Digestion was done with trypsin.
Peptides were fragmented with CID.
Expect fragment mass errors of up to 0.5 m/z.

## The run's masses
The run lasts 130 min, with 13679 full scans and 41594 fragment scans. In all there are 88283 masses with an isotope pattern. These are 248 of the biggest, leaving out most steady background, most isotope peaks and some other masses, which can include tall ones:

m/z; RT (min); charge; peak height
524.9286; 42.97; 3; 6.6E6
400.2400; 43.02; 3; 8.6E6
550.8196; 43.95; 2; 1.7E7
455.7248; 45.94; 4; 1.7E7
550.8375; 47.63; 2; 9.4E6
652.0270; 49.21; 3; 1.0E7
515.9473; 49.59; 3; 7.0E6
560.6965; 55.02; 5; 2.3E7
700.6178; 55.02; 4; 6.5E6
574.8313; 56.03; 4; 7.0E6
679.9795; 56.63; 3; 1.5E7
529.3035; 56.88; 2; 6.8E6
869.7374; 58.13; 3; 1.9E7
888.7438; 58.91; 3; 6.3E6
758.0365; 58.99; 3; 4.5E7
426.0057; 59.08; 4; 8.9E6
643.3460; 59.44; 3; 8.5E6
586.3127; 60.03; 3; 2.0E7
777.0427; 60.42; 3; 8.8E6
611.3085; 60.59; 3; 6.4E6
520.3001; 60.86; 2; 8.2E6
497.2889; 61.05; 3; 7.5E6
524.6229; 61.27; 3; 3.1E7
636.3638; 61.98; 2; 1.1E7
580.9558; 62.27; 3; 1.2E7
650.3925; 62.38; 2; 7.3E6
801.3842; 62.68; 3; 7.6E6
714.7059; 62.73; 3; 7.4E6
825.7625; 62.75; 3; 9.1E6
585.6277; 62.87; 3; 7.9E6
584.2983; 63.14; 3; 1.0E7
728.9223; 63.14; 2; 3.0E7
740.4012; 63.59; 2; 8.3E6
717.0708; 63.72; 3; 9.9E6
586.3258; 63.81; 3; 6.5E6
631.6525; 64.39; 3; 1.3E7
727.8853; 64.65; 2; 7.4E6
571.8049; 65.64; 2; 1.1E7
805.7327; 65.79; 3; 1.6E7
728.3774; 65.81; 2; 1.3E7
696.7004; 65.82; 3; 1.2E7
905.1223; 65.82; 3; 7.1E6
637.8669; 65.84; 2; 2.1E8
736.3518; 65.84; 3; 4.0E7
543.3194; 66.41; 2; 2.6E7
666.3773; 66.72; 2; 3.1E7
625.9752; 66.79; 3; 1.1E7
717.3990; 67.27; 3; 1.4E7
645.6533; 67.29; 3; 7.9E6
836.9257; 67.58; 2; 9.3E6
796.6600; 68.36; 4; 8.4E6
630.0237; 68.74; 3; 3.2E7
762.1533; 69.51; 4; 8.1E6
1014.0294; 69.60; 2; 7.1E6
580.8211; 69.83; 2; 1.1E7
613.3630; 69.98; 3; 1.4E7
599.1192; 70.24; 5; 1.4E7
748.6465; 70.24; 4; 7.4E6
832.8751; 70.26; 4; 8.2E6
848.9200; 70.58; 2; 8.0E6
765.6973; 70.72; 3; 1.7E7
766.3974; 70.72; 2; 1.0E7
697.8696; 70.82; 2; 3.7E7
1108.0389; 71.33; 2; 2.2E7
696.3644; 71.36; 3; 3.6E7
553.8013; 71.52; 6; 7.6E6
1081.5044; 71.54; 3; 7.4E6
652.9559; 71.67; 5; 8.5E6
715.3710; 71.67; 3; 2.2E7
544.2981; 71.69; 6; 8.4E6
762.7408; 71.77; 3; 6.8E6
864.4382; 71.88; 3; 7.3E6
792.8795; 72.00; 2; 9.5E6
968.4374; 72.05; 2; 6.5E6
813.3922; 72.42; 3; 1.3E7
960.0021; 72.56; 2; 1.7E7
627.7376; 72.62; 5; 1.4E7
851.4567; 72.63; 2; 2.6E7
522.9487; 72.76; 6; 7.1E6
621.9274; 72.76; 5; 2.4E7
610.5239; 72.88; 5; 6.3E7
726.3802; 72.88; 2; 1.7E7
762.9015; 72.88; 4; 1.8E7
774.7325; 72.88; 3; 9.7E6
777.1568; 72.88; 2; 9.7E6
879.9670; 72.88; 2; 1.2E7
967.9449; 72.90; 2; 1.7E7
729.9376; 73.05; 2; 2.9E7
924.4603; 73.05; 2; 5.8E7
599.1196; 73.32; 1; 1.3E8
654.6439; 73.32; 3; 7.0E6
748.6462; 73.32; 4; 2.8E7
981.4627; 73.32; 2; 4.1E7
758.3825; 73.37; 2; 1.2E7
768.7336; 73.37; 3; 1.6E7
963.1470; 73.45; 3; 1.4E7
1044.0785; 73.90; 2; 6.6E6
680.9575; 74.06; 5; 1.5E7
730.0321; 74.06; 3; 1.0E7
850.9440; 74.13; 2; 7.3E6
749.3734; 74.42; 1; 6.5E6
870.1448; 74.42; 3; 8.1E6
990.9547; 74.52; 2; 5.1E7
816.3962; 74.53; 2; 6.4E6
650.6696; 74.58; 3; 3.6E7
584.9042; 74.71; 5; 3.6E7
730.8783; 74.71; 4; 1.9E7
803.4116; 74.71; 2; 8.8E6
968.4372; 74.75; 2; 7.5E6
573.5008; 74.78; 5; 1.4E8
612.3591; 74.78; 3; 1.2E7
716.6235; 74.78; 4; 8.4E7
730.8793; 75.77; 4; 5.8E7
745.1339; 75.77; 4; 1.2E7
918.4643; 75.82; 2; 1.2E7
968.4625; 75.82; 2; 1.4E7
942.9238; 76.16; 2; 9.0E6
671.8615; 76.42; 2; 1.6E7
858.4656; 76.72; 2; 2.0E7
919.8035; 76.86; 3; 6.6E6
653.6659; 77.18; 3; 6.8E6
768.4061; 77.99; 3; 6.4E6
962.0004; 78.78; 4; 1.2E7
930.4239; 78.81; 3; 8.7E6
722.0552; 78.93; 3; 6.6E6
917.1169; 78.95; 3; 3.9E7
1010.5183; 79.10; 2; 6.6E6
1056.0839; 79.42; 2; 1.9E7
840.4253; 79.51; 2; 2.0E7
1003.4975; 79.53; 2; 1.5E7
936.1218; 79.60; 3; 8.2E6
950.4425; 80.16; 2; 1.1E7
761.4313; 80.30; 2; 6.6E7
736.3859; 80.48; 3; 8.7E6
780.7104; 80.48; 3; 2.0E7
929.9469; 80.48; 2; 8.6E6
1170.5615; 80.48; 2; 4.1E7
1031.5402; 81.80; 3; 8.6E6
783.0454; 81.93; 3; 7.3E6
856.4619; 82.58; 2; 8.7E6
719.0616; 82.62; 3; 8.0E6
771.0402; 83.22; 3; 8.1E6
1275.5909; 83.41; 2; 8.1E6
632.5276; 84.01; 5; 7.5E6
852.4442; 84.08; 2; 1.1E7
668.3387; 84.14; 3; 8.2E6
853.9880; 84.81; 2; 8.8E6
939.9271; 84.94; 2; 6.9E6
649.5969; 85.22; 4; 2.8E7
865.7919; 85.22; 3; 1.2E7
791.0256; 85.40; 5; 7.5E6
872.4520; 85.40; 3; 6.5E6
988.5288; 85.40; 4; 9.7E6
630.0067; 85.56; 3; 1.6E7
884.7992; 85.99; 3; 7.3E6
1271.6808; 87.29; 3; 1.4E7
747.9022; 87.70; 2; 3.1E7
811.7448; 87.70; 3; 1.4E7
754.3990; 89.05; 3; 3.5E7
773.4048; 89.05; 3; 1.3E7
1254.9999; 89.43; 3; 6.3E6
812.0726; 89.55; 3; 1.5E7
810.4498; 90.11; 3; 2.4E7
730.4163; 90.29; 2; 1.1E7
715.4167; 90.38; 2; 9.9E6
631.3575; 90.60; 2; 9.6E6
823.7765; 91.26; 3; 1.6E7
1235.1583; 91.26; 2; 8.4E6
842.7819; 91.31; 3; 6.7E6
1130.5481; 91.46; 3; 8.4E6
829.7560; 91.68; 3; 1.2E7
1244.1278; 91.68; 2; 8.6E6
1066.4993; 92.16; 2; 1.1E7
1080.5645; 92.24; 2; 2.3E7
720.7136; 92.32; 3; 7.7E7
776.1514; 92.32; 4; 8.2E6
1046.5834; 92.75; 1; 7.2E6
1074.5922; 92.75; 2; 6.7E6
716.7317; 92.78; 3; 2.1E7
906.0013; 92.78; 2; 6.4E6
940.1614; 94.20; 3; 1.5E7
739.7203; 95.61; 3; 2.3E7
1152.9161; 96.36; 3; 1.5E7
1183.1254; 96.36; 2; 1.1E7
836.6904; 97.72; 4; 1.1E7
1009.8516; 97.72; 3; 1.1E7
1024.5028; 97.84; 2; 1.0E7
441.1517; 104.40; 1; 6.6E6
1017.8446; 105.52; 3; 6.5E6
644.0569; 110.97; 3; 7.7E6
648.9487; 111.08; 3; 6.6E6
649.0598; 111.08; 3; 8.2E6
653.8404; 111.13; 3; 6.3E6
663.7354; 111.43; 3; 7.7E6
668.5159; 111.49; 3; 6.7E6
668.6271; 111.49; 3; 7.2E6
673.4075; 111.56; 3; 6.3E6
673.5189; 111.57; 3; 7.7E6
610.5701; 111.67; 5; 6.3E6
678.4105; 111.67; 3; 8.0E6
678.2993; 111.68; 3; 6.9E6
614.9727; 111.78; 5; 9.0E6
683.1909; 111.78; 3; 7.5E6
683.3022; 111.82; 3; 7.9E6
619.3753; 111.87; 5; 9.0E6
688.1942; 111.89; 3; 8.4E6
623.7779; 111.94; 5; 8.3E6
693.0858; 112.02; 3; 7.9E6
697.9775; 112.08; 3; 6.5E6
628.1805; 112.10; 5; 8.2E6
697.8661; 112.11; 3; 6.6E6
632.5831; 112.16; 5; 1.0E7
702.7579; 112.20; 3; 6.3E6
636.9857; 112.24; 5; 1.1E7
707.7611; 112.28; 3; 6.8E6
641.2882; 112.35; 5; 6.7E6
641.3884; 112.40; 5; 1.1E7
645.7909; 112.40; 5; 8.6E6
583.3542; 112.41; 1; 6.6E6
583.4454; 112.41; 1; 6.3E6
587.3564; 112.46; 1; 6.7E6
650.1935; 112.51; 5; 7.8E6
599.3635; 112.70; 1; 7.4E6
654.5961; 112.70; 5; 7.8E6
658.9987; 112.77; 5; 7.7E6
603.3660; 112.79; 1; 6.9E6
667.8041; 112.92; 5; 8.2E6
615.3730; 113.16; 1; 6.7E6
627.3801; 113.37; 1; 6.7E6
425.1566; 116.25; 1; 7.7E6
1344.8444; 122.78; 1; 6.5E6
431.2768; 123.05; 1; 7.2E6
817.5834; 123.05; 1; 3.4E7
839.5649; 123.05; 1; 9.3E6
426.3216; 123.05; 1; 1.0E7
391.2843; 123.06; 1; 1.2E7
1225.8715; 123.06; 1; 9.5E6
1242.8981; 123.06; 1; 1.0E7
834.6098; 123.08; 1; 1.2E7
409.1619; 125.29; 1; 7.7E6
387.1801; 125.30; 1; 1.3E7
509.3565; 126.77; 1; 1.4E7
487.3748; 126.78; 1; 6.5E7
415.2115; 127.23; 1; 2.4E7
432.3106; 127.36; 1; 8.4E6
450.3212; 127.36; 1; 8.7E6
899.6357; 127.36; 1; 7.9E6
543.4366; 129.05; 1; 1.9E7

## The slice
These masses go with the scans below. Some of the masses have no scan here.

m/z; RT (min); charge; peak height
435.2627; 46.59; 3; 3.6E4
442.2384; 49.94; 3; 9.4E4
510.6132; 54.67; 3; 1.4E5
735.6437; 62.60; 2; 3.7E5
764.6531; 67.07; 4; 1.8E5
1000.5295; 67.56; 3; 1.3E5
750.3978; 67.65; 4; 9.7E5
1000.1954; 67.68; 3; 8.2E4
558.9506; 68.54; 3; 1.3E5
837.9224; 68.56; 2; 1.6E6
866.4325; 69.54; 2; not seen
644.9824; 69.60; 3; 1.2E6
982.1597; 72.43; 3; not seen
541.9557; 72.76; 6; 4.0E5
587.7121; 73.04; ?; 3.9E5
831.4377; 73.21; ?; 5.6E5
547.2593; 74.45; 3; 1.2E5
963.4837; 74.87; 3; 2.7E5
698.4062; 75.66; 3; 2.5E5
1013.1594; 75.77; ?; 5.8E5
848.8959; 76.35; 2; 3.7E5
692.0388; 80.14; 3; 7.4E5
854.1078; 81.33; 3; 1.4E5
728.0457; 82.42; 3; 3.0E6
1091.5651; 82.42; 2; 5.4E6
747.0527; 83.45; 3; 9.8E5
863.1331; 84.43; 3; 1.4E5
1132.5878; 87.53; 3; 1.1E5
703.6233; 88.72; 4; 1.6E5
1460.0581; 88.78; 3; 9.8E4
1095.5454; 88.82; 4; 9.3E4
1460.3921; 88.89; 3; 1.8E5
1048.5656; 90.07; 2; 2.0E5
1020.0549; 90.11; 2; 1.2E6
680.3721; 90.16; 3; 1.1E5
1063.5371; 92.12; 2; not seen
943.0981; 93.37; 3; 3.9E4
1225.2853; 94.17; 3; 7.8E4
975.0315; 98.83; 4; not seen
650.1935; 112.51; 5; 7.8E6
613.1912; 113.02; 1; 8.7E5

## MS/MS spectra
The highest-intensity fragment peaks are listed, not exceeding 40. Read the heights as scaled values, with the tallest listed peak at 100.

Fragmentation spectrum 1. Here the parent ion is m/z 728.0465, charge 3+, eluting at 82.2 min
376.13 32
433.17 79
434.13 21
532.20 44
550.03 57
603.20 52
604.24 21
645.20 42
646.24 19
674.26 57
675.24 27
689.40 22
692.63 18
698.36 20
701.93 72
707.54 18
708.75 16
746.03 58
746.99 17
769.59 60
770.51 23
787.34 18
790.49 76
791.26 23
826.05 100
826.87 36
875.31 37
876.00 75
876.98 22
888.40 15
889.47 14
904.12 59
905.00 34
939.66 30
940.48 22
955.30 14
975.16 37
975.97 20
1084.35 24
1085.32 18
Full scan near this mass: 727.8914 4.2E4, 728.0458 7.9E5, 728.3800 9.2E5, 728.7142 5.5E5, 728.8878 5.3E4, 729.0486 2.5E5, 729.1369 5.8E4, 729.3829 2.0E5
Possible peptides:
1. VSQMAQYFEPLTLAAVGAASK 99%
Peak assignments: {"376.13": "y(4)", "433.17": "y(5)", "434.13": "y(5)+i", "532.20": "y(6)", "550.03": "y(12)^2", "603.20": "y(7)", "604.24": "y(7)+i", "645.20": "b(6)", "646.24": "b(6)+i", "674.26": "y(8)", "675.24": "y(8)+i", "689.40": "b(12)-18^2", "698.36": "b(12)^2", "746.03": "b(13)-18^2", "769.59": "y(15)^2", "787.34": "y(9)", "790.49": "b(14)^2", "826.05": "b(15)^2", "875.31": "b(16)^2", "888.40": "y(10)", "904.12": "b(17)^2", "939.66": "b(18)^2", "955.30": "b(8)", "975.16": "b(19)^2", "1084.35": "b(9)", "1085.32": "b(9)+i"}

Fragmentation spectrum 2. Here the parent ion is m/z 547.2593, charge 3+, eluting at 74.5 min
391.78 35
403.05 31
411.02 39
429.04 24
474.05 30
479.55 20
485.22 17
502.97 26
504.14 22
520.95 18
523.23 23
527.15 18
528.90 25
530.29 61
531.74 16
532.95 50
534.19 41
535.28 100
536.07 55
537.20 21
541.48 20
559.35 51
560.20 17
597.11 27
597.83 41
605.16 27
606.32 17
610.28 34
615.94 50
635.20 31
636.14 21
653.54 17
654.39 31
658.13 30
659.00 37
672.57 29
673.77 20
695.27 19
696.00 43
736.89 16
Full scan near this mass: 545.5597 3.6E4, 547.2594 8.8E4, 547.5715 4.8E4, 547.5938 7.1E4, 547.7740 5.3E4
Possible peptides:
1. DSLLQDGEFTMDLR 90%
Peak assignments: {"403.05": "y(3)", "429.04": "b(4)", "541.48": "prec-18^3", "635.20": "y(5)"}

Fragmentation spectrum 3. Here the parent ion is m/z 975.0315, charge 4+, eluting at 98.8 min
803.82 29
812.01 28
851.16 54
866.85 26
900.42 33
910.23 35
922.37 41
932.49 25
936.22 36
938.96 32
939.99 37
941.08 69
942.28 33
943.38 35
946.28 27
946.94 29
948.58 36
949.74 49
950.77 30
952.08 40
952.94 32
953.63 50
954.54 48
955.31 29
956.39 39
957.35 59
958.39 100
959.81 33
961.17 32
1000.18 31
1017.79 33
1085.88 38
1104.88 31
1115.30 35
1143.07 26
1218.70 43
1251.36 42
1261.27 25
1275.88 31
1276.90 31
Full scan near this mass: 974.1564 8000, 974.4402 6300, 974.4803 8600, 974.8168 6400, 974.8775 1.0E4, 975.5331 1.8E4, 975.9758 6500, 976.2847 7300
Possible peptides: unknown

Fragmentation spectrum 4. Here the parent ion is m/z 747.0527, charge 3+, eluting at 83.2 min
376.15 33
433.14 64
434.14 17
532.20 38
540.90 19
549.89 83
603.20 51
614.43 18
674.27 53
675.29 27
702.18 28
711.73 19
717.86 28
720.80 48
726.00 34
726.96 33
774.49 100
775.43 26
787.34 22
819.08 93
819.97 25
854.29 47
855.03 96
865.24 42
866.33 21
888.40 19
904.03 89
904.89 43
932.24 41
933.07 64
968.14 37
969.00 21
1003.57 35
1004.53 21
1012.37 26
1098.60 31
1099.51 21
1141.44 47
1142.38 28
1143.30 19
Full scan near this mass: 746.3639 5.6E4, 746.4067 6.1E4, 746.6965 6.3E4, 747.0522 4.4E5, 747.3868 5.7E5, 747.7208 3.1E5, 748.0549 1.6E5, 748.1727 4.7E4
Possible peptides:
1. [Carbamidomethyl]-VSQMAQYFEPLTLAAVGAASK 50%
2. VSQM[Carbamidomethyl]AQYFEPLTLAAVGAASK 15%
Peak assignments, taking the likeliest candidate: {"376.15": "y(4)", "433.14": "y(5)", "434.14": "y(5)+i", "532.20": "y(6)", "540.90": "y(12)-18^2", "549.89": "y(12)^2", "603.20": "y(7)", "614.43": "y(13)^2", "674.27": "y(8)", "675.29": "y(8)+i", "702.18": "b(6)", "717.86": "b(12)-18^2", "774.49": "b(13)-18^2", "787.34": "y(9)", "819.08": "b(14)^2", "854.29": "b(15)^2", "865.24": "b(7)", "866.33": "b(7)+i", "888.40": "y(10)", "904.03": "b(16)^2", "932.24": "b(17)^2", "968.14": "b(18)^2", "1003.57": "b(19)^2", "1012.37": "b(8)", "1098.60": "y(12)", "1099.51": "y(12)+i", "1141.44": "b(9)", "1142.38": "b(9)+i"}

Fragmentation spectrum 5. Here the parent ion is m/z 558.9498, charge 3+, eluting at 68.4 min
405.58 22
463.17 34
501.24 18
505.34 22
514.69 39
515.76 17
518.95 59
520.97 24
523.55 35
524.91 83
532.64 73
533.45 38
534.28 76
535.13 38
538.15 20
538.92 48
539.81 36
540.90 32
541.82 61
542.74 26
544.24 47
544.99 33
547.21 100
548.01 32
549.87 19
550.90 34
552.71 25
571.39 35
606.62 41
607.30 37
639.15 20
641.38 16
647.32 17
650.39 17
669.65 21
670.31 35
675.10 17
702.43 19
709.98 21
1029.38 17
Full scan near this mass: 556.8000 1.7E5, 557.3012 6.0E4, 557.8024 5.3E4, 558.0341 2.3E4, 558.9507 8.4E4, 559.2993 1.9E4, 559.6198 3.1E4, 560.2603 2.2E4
Possible peptides:
1. TYNFLPEYLASTQK 90%
Peak assignments: {"405.58": "y(7)^2", "463.17": "y(4)", "514.69": "b(8)^2", "518.95": "y(9)^2", "534.28": "y(5)", "571.39": "b(9)^2", "606.62": "b(10)^2", "639.15": "b(5)", "641.38": "b(11)-18^2", "647.32": "y(6)", "650.39": "b(11)^2"}

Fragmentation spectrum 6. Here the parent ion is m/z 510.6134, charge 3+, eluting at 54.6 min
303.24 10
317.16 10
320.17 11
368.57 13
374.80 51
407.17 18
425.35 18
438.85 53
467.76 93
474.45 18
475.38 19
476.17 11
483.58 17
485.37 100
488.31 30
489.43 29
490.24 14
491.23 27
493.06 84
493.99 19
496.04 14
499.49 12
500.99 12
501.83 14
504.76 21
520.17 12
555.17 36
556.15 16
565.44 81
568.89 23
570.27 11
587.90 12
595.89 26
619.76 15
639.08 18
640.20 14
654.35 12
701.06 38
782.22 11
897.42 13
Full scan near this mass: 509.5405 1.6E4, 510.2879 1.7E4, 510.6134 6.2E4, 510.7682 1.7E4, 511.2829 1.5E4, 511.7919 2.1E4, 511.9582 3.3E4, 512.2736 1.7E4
Possible peptides:
1. RLHLLDQVFC[Carbamidomethyl]TK 99%
Peak assignments: {"317.16": "b(5)^2", "374.80": "b(6)^2", "407.17": "b(3)", "438.85": "b(7)^2", "488.31": "b(8)^2", "504.76": "prec-18^3", "520.17": "b(4)", "555.17": "y(4)", "556.15": "y(4)+i", "654.35": "y(5)", "782.22": "y(6)", "897.42": "y(7)"}

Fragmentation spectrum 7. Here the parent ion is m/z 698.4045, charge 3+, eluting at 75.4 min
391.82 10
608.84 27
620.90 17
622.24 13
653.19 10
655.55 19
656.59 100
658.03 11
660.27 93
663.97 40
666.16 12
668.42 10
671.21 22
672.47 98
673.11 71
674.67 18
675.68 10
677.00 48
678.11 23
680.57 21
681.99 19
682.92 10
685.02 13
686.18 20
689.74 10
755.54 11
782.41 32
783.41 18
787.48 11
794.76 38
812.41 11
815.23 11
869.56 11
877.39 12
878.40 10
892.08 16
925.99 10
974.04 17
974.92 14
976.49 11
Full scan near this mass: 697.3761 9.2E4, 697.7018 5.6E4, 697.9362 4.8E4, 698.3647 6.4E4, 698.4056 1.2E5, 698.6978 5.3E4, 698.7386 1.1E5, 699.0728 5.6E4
Possible peptides:
1. [Carbamidomethyl]-GAPPKIPGGATLVFEVELLK 35%
Peak assignments: {"608.84": "b(13)^2", "660.27": "y(12)^2", "787.48": "b(16)-18^2", "877.39": "y(7)", "974.04": "b(19)^2", "976.49": "y(8)"}

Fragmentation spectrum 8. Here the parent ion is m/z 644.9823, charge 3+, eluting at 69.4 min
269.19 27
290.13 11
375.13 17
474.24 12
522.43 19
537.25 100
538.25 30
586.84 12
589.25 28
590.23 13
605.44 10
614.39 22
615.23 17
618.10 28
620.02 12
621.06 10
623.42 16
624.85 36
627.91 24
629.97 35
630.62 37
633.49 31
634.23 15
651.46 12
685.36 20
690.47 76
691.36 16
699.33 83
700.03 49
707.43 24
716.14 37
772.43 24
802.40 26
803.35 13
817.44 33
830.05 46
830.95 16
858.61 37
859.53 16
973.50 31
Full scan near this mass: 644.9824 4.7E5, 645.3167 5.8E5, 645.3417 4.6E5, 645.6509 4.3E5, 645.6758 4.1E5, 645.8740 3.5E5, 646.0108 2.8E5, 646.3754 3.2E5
Possible peptides:
1. [Carbamidomethyl]-C[Carbamidomethyl]GDLEEELKNVTNNLK 75%
2. C[Carbamidomethyl]GD[Carbamidomethyl]LEEELKNVTNNLK 10%
Peak assignments, taking the likeliest candidate: {"522.43": "y(9)^2", "586.84": "y(10)^2", "589.25": "y(5)", "590.23": "y(5)+i", "614.39": "b(10)-18^2 or b(5)-18", "623.42": "b(10)^2", "651.46": "y(11)^2", "716.14": "y(12)^2", "772.43": "y(13)^2", "802.40": "y(7)", "803.35": "y(7)+i", "830.05": "y(14)^2", "858.61": "y(15)^2"}

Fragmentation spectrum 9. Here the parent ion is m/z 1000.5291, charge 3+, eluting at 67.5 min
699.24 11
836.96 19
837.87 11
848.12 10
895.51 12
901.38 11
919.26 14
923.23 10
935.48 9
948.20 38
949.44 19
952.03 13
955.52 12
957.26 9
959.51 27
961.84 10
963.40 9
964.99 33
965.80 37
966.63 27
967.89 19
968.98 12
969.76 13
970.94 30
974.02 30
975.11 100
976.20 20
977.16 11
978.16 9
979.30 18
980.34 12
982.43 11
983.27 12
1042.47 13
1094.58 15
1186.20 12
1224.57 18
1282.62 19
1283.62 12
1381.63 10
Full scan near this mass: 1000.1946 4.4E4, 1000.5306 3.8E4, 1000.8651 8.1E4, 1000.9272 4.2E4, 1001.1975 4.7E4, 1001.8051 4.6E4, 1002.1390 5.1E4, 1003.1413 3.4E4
Possible peptides:
1. SRTQLISDGGIFDQVVSTGGGGHVQLLTR via the M+1 peak 70%
Peak assignments: {"699.24": "b(6)", "901.38": "b(8)", "919.26": "y(27)^3", "963.40": "y(9)-17", "1094.58": "y(11)", "1282.62": "y(13)", "1283.62": "y(13)+i", "1381.63": "y(14)"}

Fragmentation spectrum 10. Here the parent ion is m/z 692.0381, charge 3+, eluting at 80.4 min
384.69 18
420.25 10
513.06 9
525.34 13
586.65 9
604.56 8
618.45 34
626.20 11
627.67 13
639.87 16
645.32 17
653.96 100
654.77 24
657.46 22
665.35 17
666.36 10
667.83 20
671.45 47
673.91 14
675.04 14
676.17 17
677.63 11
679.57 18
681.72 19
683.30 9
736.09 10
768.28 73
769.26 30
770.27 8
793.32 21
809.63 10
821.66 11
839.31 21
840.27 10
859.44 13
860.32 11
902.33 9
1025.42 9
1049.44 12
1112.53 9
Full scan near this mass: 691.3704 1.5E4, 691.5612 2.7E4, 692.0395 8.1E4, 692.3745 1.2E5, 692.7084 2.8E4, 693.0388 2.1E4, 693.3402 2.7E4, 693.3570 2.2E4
Possible peptides:
1. [Carbamidomethyl]-KEDLVFIFWAPENAPLK 25%
2. KED[Carbamidomethyl]LVFIFWAPENAPLK 5%
3. KE[Carbamidomethyl]DLVFIFWAPENAPLK 5%
Peak assignments, taking the likeliest candidate: {"384.69": "y(7)^2", "420.25": "y(8)^2", "513.06": "y(9)^2", "586.65": "y(10)^2", "618.45": "b(9)^2", "653.96": "b(10)^2", "671.45": "y(6)", "768.28": "y(7)", "769.26": "y(7)+i", "839.31": "y(8)", "840.27": "y(8)+i", "859.44": "b(14)^2", "902.33": "b(7)", "1025.42": "y(9)", "1049.44": "b(8)"}

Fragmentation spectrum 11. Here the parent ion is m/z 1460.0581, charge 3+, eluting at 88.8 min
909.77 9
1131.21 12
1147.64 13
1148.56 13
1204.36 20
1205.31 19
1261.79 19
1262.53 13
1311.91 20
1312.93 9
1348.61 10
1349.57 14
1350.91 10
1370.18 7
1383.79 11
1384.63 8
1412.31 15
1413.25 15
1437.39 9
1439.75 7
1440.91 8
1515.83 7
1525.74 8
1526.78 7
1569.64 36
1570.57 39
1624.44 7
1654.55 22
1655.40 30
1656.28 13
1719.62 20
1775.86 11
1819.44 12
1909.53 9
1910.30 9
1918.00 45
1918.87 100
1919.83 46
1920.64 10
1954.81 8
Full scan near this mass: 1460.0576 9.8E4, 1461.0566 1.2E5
Possible peptides:
1. TQSNLPTSLEGLSNLSDVDLSC[Carbamidomethyl]NDLTRVPEC[Carbamidomethyl]LYTLPSLR 90%
Peak assignments: {"909.77": "y(15)^2", "1147.64": "y(19)^2", "1204.36": "y(20)^2", "1261.79": "y(21)^2", "1348.61": "y(11)", "1383.79": "y(37)^3", "1412.31": "y(24)^2", "1515.83": "b(28)^2", "1525.74": "y(26)^2", "1569.64": "y(27)^2", "1654.55": "y(29)^2", "1775.86": "y(31)^2", "1918.00": "y(34)^2", "1954.81": "b(19)-17"}

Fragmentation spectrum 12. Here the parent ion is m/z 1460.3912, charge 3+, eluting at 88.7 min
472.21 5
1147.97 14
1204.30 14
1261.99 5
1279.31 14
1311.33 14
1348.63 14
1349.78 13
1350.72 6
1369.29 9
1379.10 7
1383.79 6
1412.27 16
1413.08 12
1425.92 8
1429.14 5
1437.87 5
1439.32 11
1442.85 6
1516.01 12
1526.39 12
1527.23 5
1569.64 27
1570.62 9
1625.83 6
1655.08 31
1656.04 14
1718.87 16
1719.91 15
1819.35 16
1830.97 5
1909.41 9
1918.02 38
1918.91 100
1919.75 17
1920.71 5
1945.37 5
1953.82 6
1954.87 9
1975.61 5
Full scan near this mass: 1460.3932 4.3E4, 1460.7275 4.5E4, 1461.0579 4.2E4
Possible peptides:
1. TQSNLPTSLEGLSNLSDVDLSC[Carbamidomethyl]NDLTRVPEC[Carbamidomethyl]LYTLPSLR via the M+1 peak 35%
Peak assignments: {"472.21": "y(4)", "1147.97": "y(19)^2", "1204.30": "y(20)^2", "1261.99": "y(21)^2", "1279.31": "y(34)^3", "1311.33": "y(22)^2", "1348.63": "y(11)", "1349.78": "y(11)+i", "1379.10": "b(26)-18^2", "1383.79": "y(37)^3", "1412.27": "y(24)^2", "1442.85": "b(14)", "1516.01": "b(28)^2", "1569.64": "y(27)^2", "1718.87": "y(30)^2", "1819.35": "y(32)^2", "1909.41": "y(34)-17^2 or y(34)-18^2", "1918.02": "y(34)^2", "1954.87": "b(19)-17"}

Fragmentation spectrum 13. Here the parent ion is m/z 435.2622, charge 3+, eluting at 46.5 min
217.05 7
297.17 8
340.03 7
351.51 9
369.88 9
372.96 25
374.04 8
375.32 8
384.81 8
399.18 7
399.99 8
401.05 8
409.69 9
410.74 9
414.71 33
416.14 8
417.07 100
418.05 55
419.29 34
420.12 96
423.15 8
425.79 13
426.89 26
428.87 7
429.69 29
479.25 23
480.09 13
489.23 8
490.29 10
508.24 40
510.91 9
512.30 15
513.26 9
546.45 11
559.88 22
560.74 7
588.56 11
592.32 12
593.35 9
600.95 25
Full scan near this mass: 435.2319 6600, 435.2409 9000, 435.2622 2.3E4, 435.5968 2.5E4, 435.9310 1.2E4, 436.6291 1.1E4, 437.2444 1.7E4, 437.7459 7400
Possible peptides:
1. [Carbamidomethyl]-KVNLAELFKGK 25%
2. K[Carbamidomethyl]VNLAELFKGK 10%
Peak assignments, taking the likeliest candidate: {"399.18": "b(3)", "479.25": "y(4)", "512.30": "b(4)", "559.88": "y(10)^2", "592.32": "y(5)"}

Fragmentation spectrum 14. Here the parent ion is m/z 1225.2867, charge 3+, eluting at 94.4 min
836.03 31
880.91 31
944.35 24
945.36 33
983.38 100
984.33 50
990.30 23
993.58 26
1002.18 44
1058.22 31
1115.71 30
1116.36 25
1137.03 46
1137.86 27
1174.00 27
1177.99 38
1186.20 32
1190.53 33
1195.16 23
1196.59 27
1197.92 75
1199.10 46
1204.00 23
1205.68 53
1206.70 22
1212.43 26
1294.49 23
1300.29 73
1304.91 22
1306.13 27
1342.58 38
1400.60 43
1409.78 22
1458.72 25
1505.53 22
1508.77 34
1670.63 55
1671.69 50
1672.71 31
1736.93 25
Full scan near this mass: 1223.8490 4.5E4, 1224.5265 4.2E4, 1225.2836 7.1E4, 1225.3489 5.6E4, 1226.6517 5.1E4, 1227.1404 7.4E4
Possible peptides:
1. GYRSPLSAASPAELPTEGAFPDGVEDISTLLADVAR via the M+1 peak 90%
Peak assignments: {"836.03": "y(16)^2", "945.36": "y(9)", "990.30": "b(10)", "1002.18": "b(20)^2", "1058.22": "y(10)", "1137.03": "y(22)^2", "1186.20": "b(24)^2", "1342.58": "y(26)^2", "1400.60": "b(14)", "1458.72": "y(14) or b(29)^2", "1670.63": "y(16)", "1671.69": "y(16)+i"}

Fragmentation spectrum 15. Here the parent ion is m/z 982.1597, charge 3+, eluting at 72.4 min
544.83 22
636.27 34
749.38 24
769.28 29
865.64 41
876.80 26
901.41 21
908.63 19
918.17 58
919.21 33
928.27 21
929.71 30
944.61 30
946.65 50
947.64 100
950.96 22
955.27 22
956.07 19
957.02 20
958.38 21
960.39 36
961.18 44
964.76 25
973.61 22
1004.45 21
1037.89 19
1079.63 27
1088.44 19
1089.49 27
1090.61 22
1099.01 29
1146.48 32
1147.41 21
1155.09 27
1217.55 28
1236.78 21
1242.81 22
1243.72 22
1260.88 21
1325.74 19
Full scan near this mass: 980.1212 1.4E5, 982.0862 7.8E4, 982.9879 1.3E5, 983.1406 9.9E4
Possible peptides:
1. FFYSDQNVDSRD[Carbamidomethyl]PVQLNLLYVQAR 10%
2. FFYSDQNVD[Carbamidomethyl]SRDPVQLNLLYVQAR 10%
3. FFYSD[Carbamidomethyl]QNVDSRDPVQLNLLYVQAR 10%
Peak assignments, taking the likeliest candidate: {"636.27": "y(5)", "749.38": "y(6)", "928.27": "b(15)^2", "958.38": "y(8)-18", "1089.49": "y(9)", "1090.61": "y(9)+i", "1155.09": "b(19)^2", "1217.55": "y(10)", "1236.78": "b(20)^2", "1325.74": "y(22)^2"}

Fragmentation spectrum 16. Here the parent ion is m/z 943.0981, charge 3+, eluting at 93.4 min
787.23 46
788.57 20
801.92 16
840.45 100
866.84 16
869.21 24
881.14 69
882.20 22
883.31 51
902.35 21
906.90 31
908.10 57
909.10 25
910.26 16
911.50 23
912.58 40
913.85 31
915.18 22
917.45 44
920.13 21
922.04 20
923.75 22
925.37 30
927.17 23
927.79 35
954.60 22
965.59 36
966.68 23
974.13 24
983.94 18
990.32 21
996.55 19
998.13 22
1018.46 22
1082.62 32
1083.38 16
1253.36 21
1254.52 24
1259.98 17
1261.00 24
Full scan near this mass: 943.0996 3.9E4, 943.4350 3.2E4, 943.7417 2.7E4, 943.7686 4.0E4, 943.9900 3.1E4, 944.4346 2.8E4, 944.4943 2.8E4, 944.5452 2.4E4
Possible peptides: none found

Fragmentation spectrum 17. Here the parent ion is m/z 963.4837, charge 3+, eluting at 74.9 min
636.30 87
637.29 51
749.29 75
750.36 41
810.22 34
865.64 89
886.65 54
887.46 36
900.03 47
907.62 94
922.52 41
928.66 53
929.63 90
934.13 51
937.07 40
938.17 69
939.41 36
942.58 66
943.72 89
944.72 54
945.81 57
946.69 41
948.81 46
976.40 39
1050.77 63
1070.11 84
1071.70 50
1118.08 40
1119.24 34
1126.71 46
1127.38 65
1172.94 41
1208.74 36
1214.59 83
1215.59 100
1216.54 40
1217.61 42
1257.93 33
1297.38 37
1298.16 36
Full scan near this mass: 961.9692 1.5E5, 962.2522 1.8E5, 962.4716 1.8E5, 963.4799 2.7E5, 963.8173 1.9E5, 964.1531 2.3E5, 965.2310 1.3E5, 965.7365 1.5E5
Possible peptides:
1. FFYSDQNVDSRDPVQLNLLYVQAR via the M+1 peak 90%
Peak assignments: {"636.30": "y(5)", "749.29": "y(6)", "750.36": "y(6)+i", "886.65": "y(15)^2", "900.03": "b(15)^2", "976.40": "y(8)", "1050.77": "y(18)^2", "1070.11": "b(18)^2", "1126.71": "b(19)^2", "1215.59": "y(21)^2", "1217.61": "y(10)", "1257.93": "b(21)^2", "1297.38": "y(22)^2"}

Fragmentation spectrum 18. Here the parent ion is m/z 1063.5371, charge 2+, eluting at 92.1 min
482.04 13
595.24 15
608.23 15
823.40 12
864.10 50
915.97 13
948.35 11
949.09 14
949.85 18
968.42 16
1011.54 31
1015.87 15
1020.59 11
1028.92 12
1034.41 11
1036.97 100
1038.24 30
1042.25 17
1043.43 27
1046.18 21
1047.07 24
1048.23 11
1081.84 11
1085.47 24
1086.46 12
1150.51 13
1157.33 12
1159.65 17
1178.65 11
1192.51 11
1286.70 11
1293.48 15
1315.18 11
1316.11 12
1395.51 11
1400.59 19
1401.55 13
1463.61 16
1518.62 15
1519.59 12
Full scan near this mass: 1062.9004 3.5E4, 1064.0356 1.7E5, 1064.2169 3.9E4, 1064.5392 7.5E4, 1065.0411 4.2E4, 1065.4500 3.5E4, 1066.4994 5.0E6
Possible peptides:
1. [Gln->pyro-Glu]-QQLELMDTVHNLISLC[Carbamidomethyl]TK 90%
Peak assignments: {"482.04": "b(4)", "595.24": "b(5)", "608.23": "y(5)", "823.40": "b(7)-18 or y(14)^2", "948.35": "y(8)", "1085.47": "y(9)", "1086.46": "y(9)+i", "1400.59": "y(12)", "1401.55": "y(12)+i", "1518.62": "b(13)", "1519.59": "b(13)+i"}

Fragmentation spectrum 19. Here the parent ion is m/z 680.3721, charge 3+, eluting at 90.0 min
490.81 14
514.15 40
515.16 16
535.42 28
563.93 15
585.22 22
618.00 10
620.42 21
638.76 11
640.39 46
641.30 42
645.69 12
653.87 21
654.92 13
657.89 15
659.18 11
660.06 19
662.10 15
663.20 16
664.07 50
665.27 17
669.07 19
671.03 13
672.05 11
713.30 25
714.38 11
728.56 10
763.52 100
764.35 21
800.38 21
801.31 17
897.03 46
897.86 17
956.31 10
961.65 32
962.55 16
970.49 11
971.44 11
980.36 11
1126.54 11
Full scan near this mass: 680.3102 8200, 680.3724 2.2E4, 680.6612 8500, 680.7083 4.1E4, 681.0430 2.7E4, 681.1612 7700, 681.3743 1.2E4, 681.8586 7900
Possible peptides:
1. SGLGDDLVQALGLSKAPGLEV 99%
Peak assignments: {"514.15": "y(5)", "515.16": "y(5)+i", "535.42": "b(11)^2", "563.93": "b(12)^2", "585.22": "y(6)", "620.42": "b(13)^2", "664.07": "b(14)^2", "713.30": "y(7)", "714.38": "y(7)+i", "763.52": "b(16)^2", "800.38": "y(8)", "897.03": "b(19)^2", "956.31": "b(10)", "961.65": "b(20)^2", "970.49": "y(10)", "1126.54": "b(12)"}

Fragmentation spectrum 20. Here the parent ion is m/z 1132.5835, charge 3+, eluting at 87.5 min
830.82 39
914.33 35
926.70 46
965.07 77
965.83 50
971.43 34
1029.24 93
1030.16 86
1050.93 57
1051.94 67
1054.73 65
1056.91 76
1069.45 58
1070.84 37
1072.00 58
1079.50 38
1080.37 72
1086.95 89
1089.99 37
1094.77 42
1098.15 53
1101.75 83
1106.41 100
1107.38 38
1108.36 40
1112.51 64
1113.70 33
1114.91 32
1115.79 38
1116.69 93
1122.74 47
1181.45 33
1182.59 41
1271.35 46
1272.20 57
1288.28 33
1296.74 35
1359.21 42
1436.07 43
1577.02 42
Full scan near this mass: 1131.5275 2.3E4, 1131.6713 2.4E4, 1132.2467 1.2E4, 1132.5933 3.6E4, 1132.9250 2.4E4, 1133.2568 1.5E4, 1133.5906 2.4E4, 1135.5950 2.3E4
Possible peptides:
1. VEALLQ[Deamidated]EDLLLTKPEMFENPLYGSVSSFPK 30%
2. VEALLQEDLLLTKPEMFEN[Deamidated]PLYGSVSSFPK 25%
Peak assignments, taking the likeliest candidate: {"965.07": "y(17)^2", "971.43": "y(9)", "1029.24": "y(18)^2", "1079.50": "y(19)^2", "1108.36": "b(19)^2", "1181.45": "y(11)", "1436.07": "y(25)^2", "1577.02": "b(28)^2"}

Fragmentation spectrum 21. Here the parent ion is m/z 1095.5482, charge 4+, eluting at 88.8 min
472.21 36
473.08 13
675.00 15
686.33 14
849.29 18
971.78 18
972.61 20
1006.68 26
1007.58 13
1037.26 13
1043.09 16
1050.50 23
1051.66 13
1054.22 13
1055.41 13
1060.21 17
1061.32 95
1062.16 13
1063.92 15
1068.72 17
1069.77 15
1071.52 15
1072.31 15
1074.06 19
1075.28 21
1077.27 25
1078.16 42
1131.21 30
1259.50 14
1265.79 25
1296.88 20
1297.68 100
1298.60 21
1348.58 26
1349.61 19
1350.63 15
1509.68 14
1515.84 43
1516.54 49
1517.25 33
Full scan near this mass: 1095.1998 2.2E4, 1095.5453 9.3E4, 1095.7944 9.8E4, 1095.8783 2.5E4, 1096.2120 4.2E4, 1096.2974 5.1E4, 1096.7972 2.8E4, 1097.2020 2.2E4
Possible peptides:
1. TQSNLPTSLEGLSNLSDVDLSC[Carbamidomethyl]NDLTRVPEC[Carbamidomethyl]LYTLPSLR via the M+1 peak 55%
Peak assignments: {"472.21": "y(4)", "473.08": "y(4)+i", "675.00": "y(11)^2", "686.33": "y(6)", "849.29": "y(7)", "1043.09": "b(20)^2", "1071.52": "b(10)", "1348.58": "y(11)", "1349.61": "y(11)+i", "1515.84": "b(28)^2"}

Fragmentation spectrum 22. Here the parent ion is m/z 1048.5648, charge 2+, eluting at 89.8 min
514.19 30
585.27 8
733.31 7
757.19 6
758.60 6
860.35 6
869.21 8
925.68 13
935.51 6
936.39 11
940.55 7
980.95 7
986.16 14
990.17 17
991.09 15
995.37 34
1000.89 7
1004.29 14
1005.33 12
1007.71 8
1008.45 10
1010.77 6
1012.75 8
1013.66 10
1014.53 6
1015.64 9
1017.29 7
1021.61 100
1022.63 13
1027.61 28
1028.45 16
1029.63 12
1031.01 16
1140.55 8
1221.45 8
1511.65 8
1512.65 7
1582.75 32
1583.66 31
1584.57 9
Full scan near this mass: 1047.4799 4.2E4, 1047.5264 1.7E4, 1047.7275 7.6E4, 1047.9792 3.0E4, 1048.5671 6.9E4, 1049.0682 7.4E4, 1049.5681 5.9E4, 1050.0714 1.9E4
Possible peptides:
1. SGLGDDLVQALGLSK[Carbamidomethyl]APGLEV 35%
Peak assignments: {"514.19": "y(5)", "585.27": "y(6)", "757.19": "b(8)", "925.68": "b(19)^2", "980.95": "b(20)-18^2", "990.17": "b(20)^2", "1027.61": "y(10)", "1028.45": "y(10)+i", "1140.55": "y(11)", "1221.45": "b(13)-18", "1511.65": "b(15)", "1512.65": "b(15)+i", "1582.75": "b(16)", "1583.66": "b(16)+i"}

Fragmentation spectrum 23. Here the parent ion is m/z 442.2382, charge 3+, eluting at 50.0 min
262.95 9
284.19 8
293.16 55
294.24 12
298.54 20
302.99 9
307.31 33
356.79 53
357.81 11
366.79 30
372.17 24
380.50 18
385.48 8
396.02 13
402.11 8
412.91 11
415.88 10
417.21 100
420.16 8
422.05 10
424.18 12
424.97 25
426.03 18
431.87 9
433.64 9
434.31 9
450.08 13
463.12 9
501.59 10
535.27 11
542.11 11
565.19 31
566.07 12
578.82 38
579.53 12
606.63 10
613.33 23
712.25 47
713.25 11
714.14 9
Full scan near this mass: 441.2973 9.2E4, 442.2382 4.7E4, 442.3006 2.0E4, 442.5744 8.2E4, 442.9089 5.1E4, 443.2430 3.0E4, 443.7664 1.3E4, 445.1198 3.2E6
Possible peptides: unidentified

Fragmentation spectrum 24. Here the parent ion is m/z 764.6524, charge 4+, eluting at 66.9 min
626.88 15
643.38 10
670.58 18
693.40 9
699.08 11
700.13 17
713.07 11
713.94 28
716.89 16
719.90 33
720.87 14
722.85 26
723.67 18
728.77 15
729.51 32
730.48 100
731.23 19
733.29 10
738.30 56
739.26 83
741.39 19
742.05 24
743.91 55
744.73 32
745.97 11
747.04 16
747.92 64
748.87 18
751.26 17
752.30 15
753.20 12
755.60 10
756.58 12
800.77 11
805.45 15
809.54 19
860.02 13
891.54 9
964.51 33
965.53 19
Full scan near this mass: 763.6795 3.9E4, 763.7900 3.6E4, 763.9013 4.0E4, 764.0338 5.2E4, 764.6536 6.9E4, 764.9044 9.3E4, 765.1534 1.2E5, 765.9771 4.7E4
Possible peptides:
1. SRTQLISDGGIFDQVVSTGGGGH[Carbamidomethyl]VQLLTR 30%
Peak assignments: {"719.90": "y(14)^2", "729.51": "y(6)", "809.54": "b(15)^2 or b(24)^3", "964.51": "y(18)^2"}

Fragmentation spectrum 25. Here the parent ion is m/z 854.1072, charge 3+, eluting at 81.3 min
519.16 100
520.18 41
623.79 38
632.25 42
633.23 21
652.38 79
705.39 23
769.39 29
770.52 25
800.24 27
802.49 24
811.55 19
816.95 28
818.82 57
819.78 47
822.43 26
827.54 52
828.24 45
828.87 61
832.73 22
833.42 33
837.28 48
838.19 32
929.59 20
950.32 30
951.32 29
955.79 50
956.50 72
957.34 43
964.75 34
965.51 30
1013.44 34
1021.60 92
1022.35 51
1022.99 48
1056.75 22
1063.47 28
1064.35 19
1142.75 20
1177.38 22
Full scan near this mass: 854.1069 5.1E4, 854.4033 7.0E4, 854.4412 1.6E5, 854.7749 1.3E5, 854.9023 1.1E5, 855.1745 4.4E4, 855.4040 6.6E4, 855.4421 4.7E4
Possible peptides:
1. [Carbamidomethyl]-DVDRIIGLDQVAGMSETALPGAFK 30%
Peak assignments: {"519.16": "y(5)", "520.18": "y(5)+i", "632.25": "y(6)", "633.23": "y(6)+i", "705.39": "b(13)^2", "769.39": "b(6)", "802.49": "y(16)-18^2", "811.55": "y(16)^2", "929.59": "b(17)^2", "964.75": "b(18)^2", "1021.60": "b(19)^2"}

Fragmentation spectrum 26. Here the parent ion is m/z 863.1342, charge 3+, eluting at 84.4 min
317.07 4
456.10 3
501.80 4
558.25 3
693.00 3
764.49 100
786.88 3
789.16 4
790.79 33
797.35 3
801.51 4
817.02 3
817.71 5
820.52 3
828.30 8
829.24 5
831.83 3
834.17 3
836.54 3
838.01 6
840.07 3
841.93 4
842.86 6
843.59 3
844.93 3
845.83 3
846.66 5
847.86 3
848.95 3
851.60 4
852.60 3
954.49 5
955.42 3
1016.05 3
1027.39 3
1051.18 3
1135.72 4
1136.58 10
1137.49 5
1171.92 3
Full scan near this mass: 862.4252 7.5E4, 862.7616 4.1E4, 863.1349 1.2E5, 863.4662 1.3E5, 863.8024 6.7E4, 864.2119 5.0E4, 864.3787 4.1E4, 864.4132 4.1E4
Possible peptides:
1. AVSSAIAKLLGEIAQGNENYAGIAAR 90%
Peak assignments: {"317.07": "y(3)", "558.25": "y(6)", "954.49": "b(10)", "955.42": "b(10)+i", "1051.18": "b(21)^2", "1136.58": "b(23)^2"}

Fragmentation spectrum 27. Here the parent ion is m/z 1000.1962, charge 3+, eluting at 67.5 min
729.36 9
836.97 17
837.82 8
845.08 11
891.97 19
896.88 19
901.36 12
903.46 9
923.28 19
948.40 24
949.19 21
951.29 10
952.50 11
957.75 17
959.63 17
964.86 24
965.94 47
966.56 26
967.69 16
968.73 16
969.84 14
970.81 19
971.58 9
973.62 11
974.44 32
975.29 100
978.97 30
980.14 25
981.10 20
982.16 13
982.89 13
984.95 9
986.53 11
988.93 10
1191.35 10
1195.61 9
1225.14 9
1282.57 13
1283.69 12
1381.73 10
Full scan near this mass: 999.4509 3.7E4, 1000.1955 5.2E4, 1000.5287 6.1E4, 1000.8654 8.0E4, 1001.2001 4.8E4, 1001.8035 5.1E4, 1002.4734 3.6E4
Possible peptides:
1. SRTQLISDGGIFDQVVSTGGGGHVQLLTR 90%
Peak assignments: {"729.36": "y(6)", "901.36": "b(8)", "923.28": "y(8)", "1195.61": "y(12)", "1282.57": "y(13)", "1283.69": "y(13)+i", "1381.73": "y(14)"}

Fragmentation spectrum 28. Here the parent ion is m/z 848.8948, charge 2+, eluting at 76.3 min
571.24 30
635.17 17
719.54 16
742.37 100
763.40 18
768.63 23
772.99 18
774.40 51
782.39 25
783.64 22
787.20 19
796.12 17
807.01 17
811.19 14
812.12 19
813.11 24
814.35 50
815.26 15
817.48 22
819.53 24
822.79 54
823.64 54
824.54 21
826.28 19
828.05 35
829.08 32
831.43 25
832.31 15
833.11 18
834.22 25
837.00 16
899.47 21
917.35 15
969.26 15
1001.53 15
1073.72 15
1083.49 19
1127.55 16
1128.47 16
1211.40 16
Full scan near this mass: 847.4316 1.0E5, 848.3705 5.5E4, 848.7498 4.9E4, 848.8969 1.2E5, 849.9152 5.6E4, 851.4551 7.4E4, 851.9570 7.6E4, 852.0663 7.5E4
Possible peptides:
1. [Carbamidomethyl]-DSLLQDGEFTMDLR 25%
2. D[Carbamidomethyl]SLLQDGEFTMDLR 10%
Peak assignments, taking the likeliest candidate: {"635.17": "y(5)", "719.54": "y(12)^2", "782.39": "y(6)", "1083.49": "y(9)", "1211.40": "y(10)"}

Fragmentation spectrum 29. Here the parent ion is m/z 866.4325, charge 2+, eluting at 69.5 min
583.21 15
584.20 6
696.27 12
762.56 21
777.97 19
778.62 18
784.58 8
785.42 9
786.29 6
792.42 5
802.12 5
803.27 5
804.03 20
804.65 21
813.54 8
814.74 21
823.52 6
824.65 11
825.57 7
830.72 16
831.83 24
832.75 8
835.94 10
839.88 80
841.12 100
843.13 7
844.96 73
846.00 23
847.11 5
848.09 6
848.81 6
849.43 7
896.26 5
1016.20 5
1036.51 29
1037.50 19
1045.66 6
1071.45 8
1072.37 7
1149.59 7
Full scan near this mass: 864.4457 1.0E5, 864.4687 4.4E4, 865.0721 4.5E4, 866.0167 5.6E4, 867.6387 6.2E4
Possible peptides:
1. [Carbamidomethyl]-TYNFLPEYLASTQK 35%
Peak assignments: {"583.21": "b(4)", "584.20": "b(4)+i", "696.27": "b(5)", "792.42": "y(7)-18", "1036.51": "y(9)", "1037.50": "y(9)+i", "1149.59": "y(10)"}

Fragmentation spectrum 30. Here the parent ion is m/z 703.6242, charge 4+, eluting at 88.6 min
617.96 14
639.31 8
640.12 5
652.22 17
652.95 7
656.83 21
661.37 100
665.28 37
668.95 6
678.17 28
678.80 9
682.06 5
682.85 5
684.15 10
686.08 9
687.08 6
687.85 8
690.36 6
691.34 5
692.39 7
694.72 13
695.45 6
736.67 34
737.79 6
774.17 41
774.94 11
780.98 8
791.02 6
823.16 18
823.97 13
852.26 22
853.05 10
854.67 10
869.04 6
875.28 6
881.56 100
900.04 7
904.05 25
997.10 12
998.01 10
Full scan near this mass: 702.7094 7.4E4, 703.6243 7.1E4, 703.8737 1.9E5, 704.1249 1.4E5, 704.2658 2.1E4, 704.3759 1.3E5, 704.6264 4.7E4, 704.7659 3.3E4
Possible peptides:
1. GISSM[Oxidation]LDVN[Deamidated]GLFSLAHITQLVLSHNK 35%
Peak assignments: {"665.28": "y(18)^3", "736.67": "y(20)^3", "774.17": "y(21)^3", "780.98": "y(14)^2", "854.67": "y(15)^2", "881.56": "y(24)^3", "997.10": "y(18)^2"}

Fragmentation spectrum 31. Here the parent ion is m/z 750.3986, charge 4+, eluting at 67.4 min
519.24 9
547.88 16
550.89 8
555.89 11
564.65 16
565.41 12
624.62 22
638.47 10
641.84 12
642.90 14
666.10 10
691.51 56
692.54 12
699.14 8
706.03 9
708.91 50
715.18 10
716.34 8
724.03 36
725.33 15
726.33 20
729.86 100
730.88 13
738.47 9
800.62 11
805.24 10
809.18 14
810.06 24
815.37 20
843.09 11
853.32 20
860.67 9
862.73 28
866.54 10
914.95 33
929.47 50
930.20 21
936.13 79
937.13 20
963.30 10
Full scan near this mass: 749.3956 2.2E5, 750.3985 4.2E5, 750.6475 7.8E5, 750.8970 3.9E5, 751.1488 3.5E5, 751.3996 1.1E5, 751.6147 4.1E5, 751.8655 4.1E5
Possible peptides:
1. SRTQLISDGGIFDQVVSTGGGGHVQLLTR 90%
Peak assignments: {"638.47": "b(12)^2", "691.51": "y(14)^2", "805.24": "y(16)^2 or y(24)^3", "862.73": "y(17)^2", "866.54": "y(7)", "936.13": "y(18)^2"}

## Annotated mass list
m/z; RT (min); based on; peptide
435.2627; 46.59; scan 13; [Carbamidomethyl]-KVNLAELFKGK (only a guess)
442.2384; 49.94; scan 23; unknown
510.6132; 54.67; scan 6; RLHLLDQVFC[Carbamidomethyl]TK
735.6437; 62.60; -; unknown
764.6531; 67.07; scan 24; SRTQLISDGGIFDQVVSTGGGGH[Carbamidomethyl]VQLLTR (only a guess)
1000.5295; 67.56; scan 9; SRTQLISDGGIFDQVVSTGGGGHVQLLTR via the M+1 peak (uncertain)
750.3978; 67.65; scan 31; SRTQLISDGGIFDQVVSTGGGGHVQLLTR
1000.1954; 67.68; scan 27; SRTQLISDGGIFDQVVSTGGGGHVQLLTR
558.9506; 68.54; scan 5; TYNFLPEYLASTQK
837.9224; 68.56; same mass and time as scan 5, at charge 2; TYNFLPEYLASTQK
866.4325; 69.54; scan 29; [Carbamidomethyl]-TYNFLPEYLASTQK (only a guess)
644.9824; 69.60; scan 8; [Carbamidomethyl]-C[Carbamidomethyl]GDLEEELKNVTNNLK (site uncertain)
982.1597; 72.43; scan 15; FFYSDQNVDSRD[Carbamidomethyl]PVQLNLLYVQAR (only a guess)
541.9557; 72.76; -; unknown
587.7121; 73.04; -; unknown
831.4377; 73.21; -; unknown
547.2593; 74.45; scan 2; DSLLQDGEFTMDLR
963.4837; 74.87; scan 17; FFYSDQNVDSRDPVQLNLLYVQAR via the M+1 peak
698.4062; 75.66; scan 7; [Carbamidomethyl]-GAPPKIPGGATLVFEVELLK (only a guess)
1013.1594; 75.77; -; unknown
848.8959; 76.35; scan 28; [Carbamidomethyl]-DSLLQDGEFTMDLR (only a guess)
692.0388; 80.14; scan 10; [Carbamidomethyl]-KEDLVFIFWAPENAPLK (only a guess)
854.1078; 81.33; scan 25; [Carbamidomethyl]-DVDRIIGLDQVAGMSETALPGAFK (only a guess)
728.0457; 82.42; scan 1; VSQMAQYFEPLTLAAVGAASK
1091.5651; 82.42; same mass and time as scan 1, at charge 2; VSQMAQYFEPLTLAAVGAASK
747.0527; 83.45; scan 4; [Carbamidomethyl]-VSQMAQYFEPLTLAAVGAASK (only a guess)
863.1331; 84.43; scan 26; AVSSAIAKLLGEIAQGNENYAGIAAR
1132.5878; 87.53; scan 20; VEALLQ[Deamidated]EDLLLTKPEMFENPLYGSVSSFPK (only a guess)
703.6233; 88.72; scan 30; GISSM[Oxidation]LDVN[Deamidated]GLFSLAHITQLVLSHNK (only a guess)
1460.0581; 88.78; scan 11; TQSNLPTSLEGLSNLSDVDLSC[Carbamidomethyl]NDLTRVPEC[Carbamidomethyl]LYTLPSLR
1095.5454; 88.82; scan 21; TQSNLPTSLEGLSNLSDVDLSC[Carbamidomethyl]NDLTRVPEC[Carbamidomethyl]LYTLPSLR via the M+1 peak (uncertain)
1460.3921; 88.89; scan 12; TQSNLPTSLEGLSNLSDVDLSC[Carbamidomethyl]NDLTRVPEC[Carbamidomethyl]LYTLPSLR via the M+1 peak (only a guess)
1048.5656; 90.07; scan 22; SGLGDDLVQALGLSK[Carbamidomethyl]APGLEV (only a guess)
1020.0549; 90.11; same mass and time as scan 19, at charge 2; SGLGDDLVQALGLSKAPGLEV
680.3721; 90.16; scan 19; SGLGDDLVQALGLSKAPGLEV
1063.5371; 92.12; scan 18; [Gln->pyro-Glu]-QQLELMDTVHNLISLC[Carbamidomethyl]TK
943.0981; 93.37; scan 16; unknown
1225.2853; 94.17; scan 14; GYRSPLSAASPAELPTEGAFPDGVEDISTLLADVAR via the M+1 peak
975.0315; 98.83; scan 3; unknown
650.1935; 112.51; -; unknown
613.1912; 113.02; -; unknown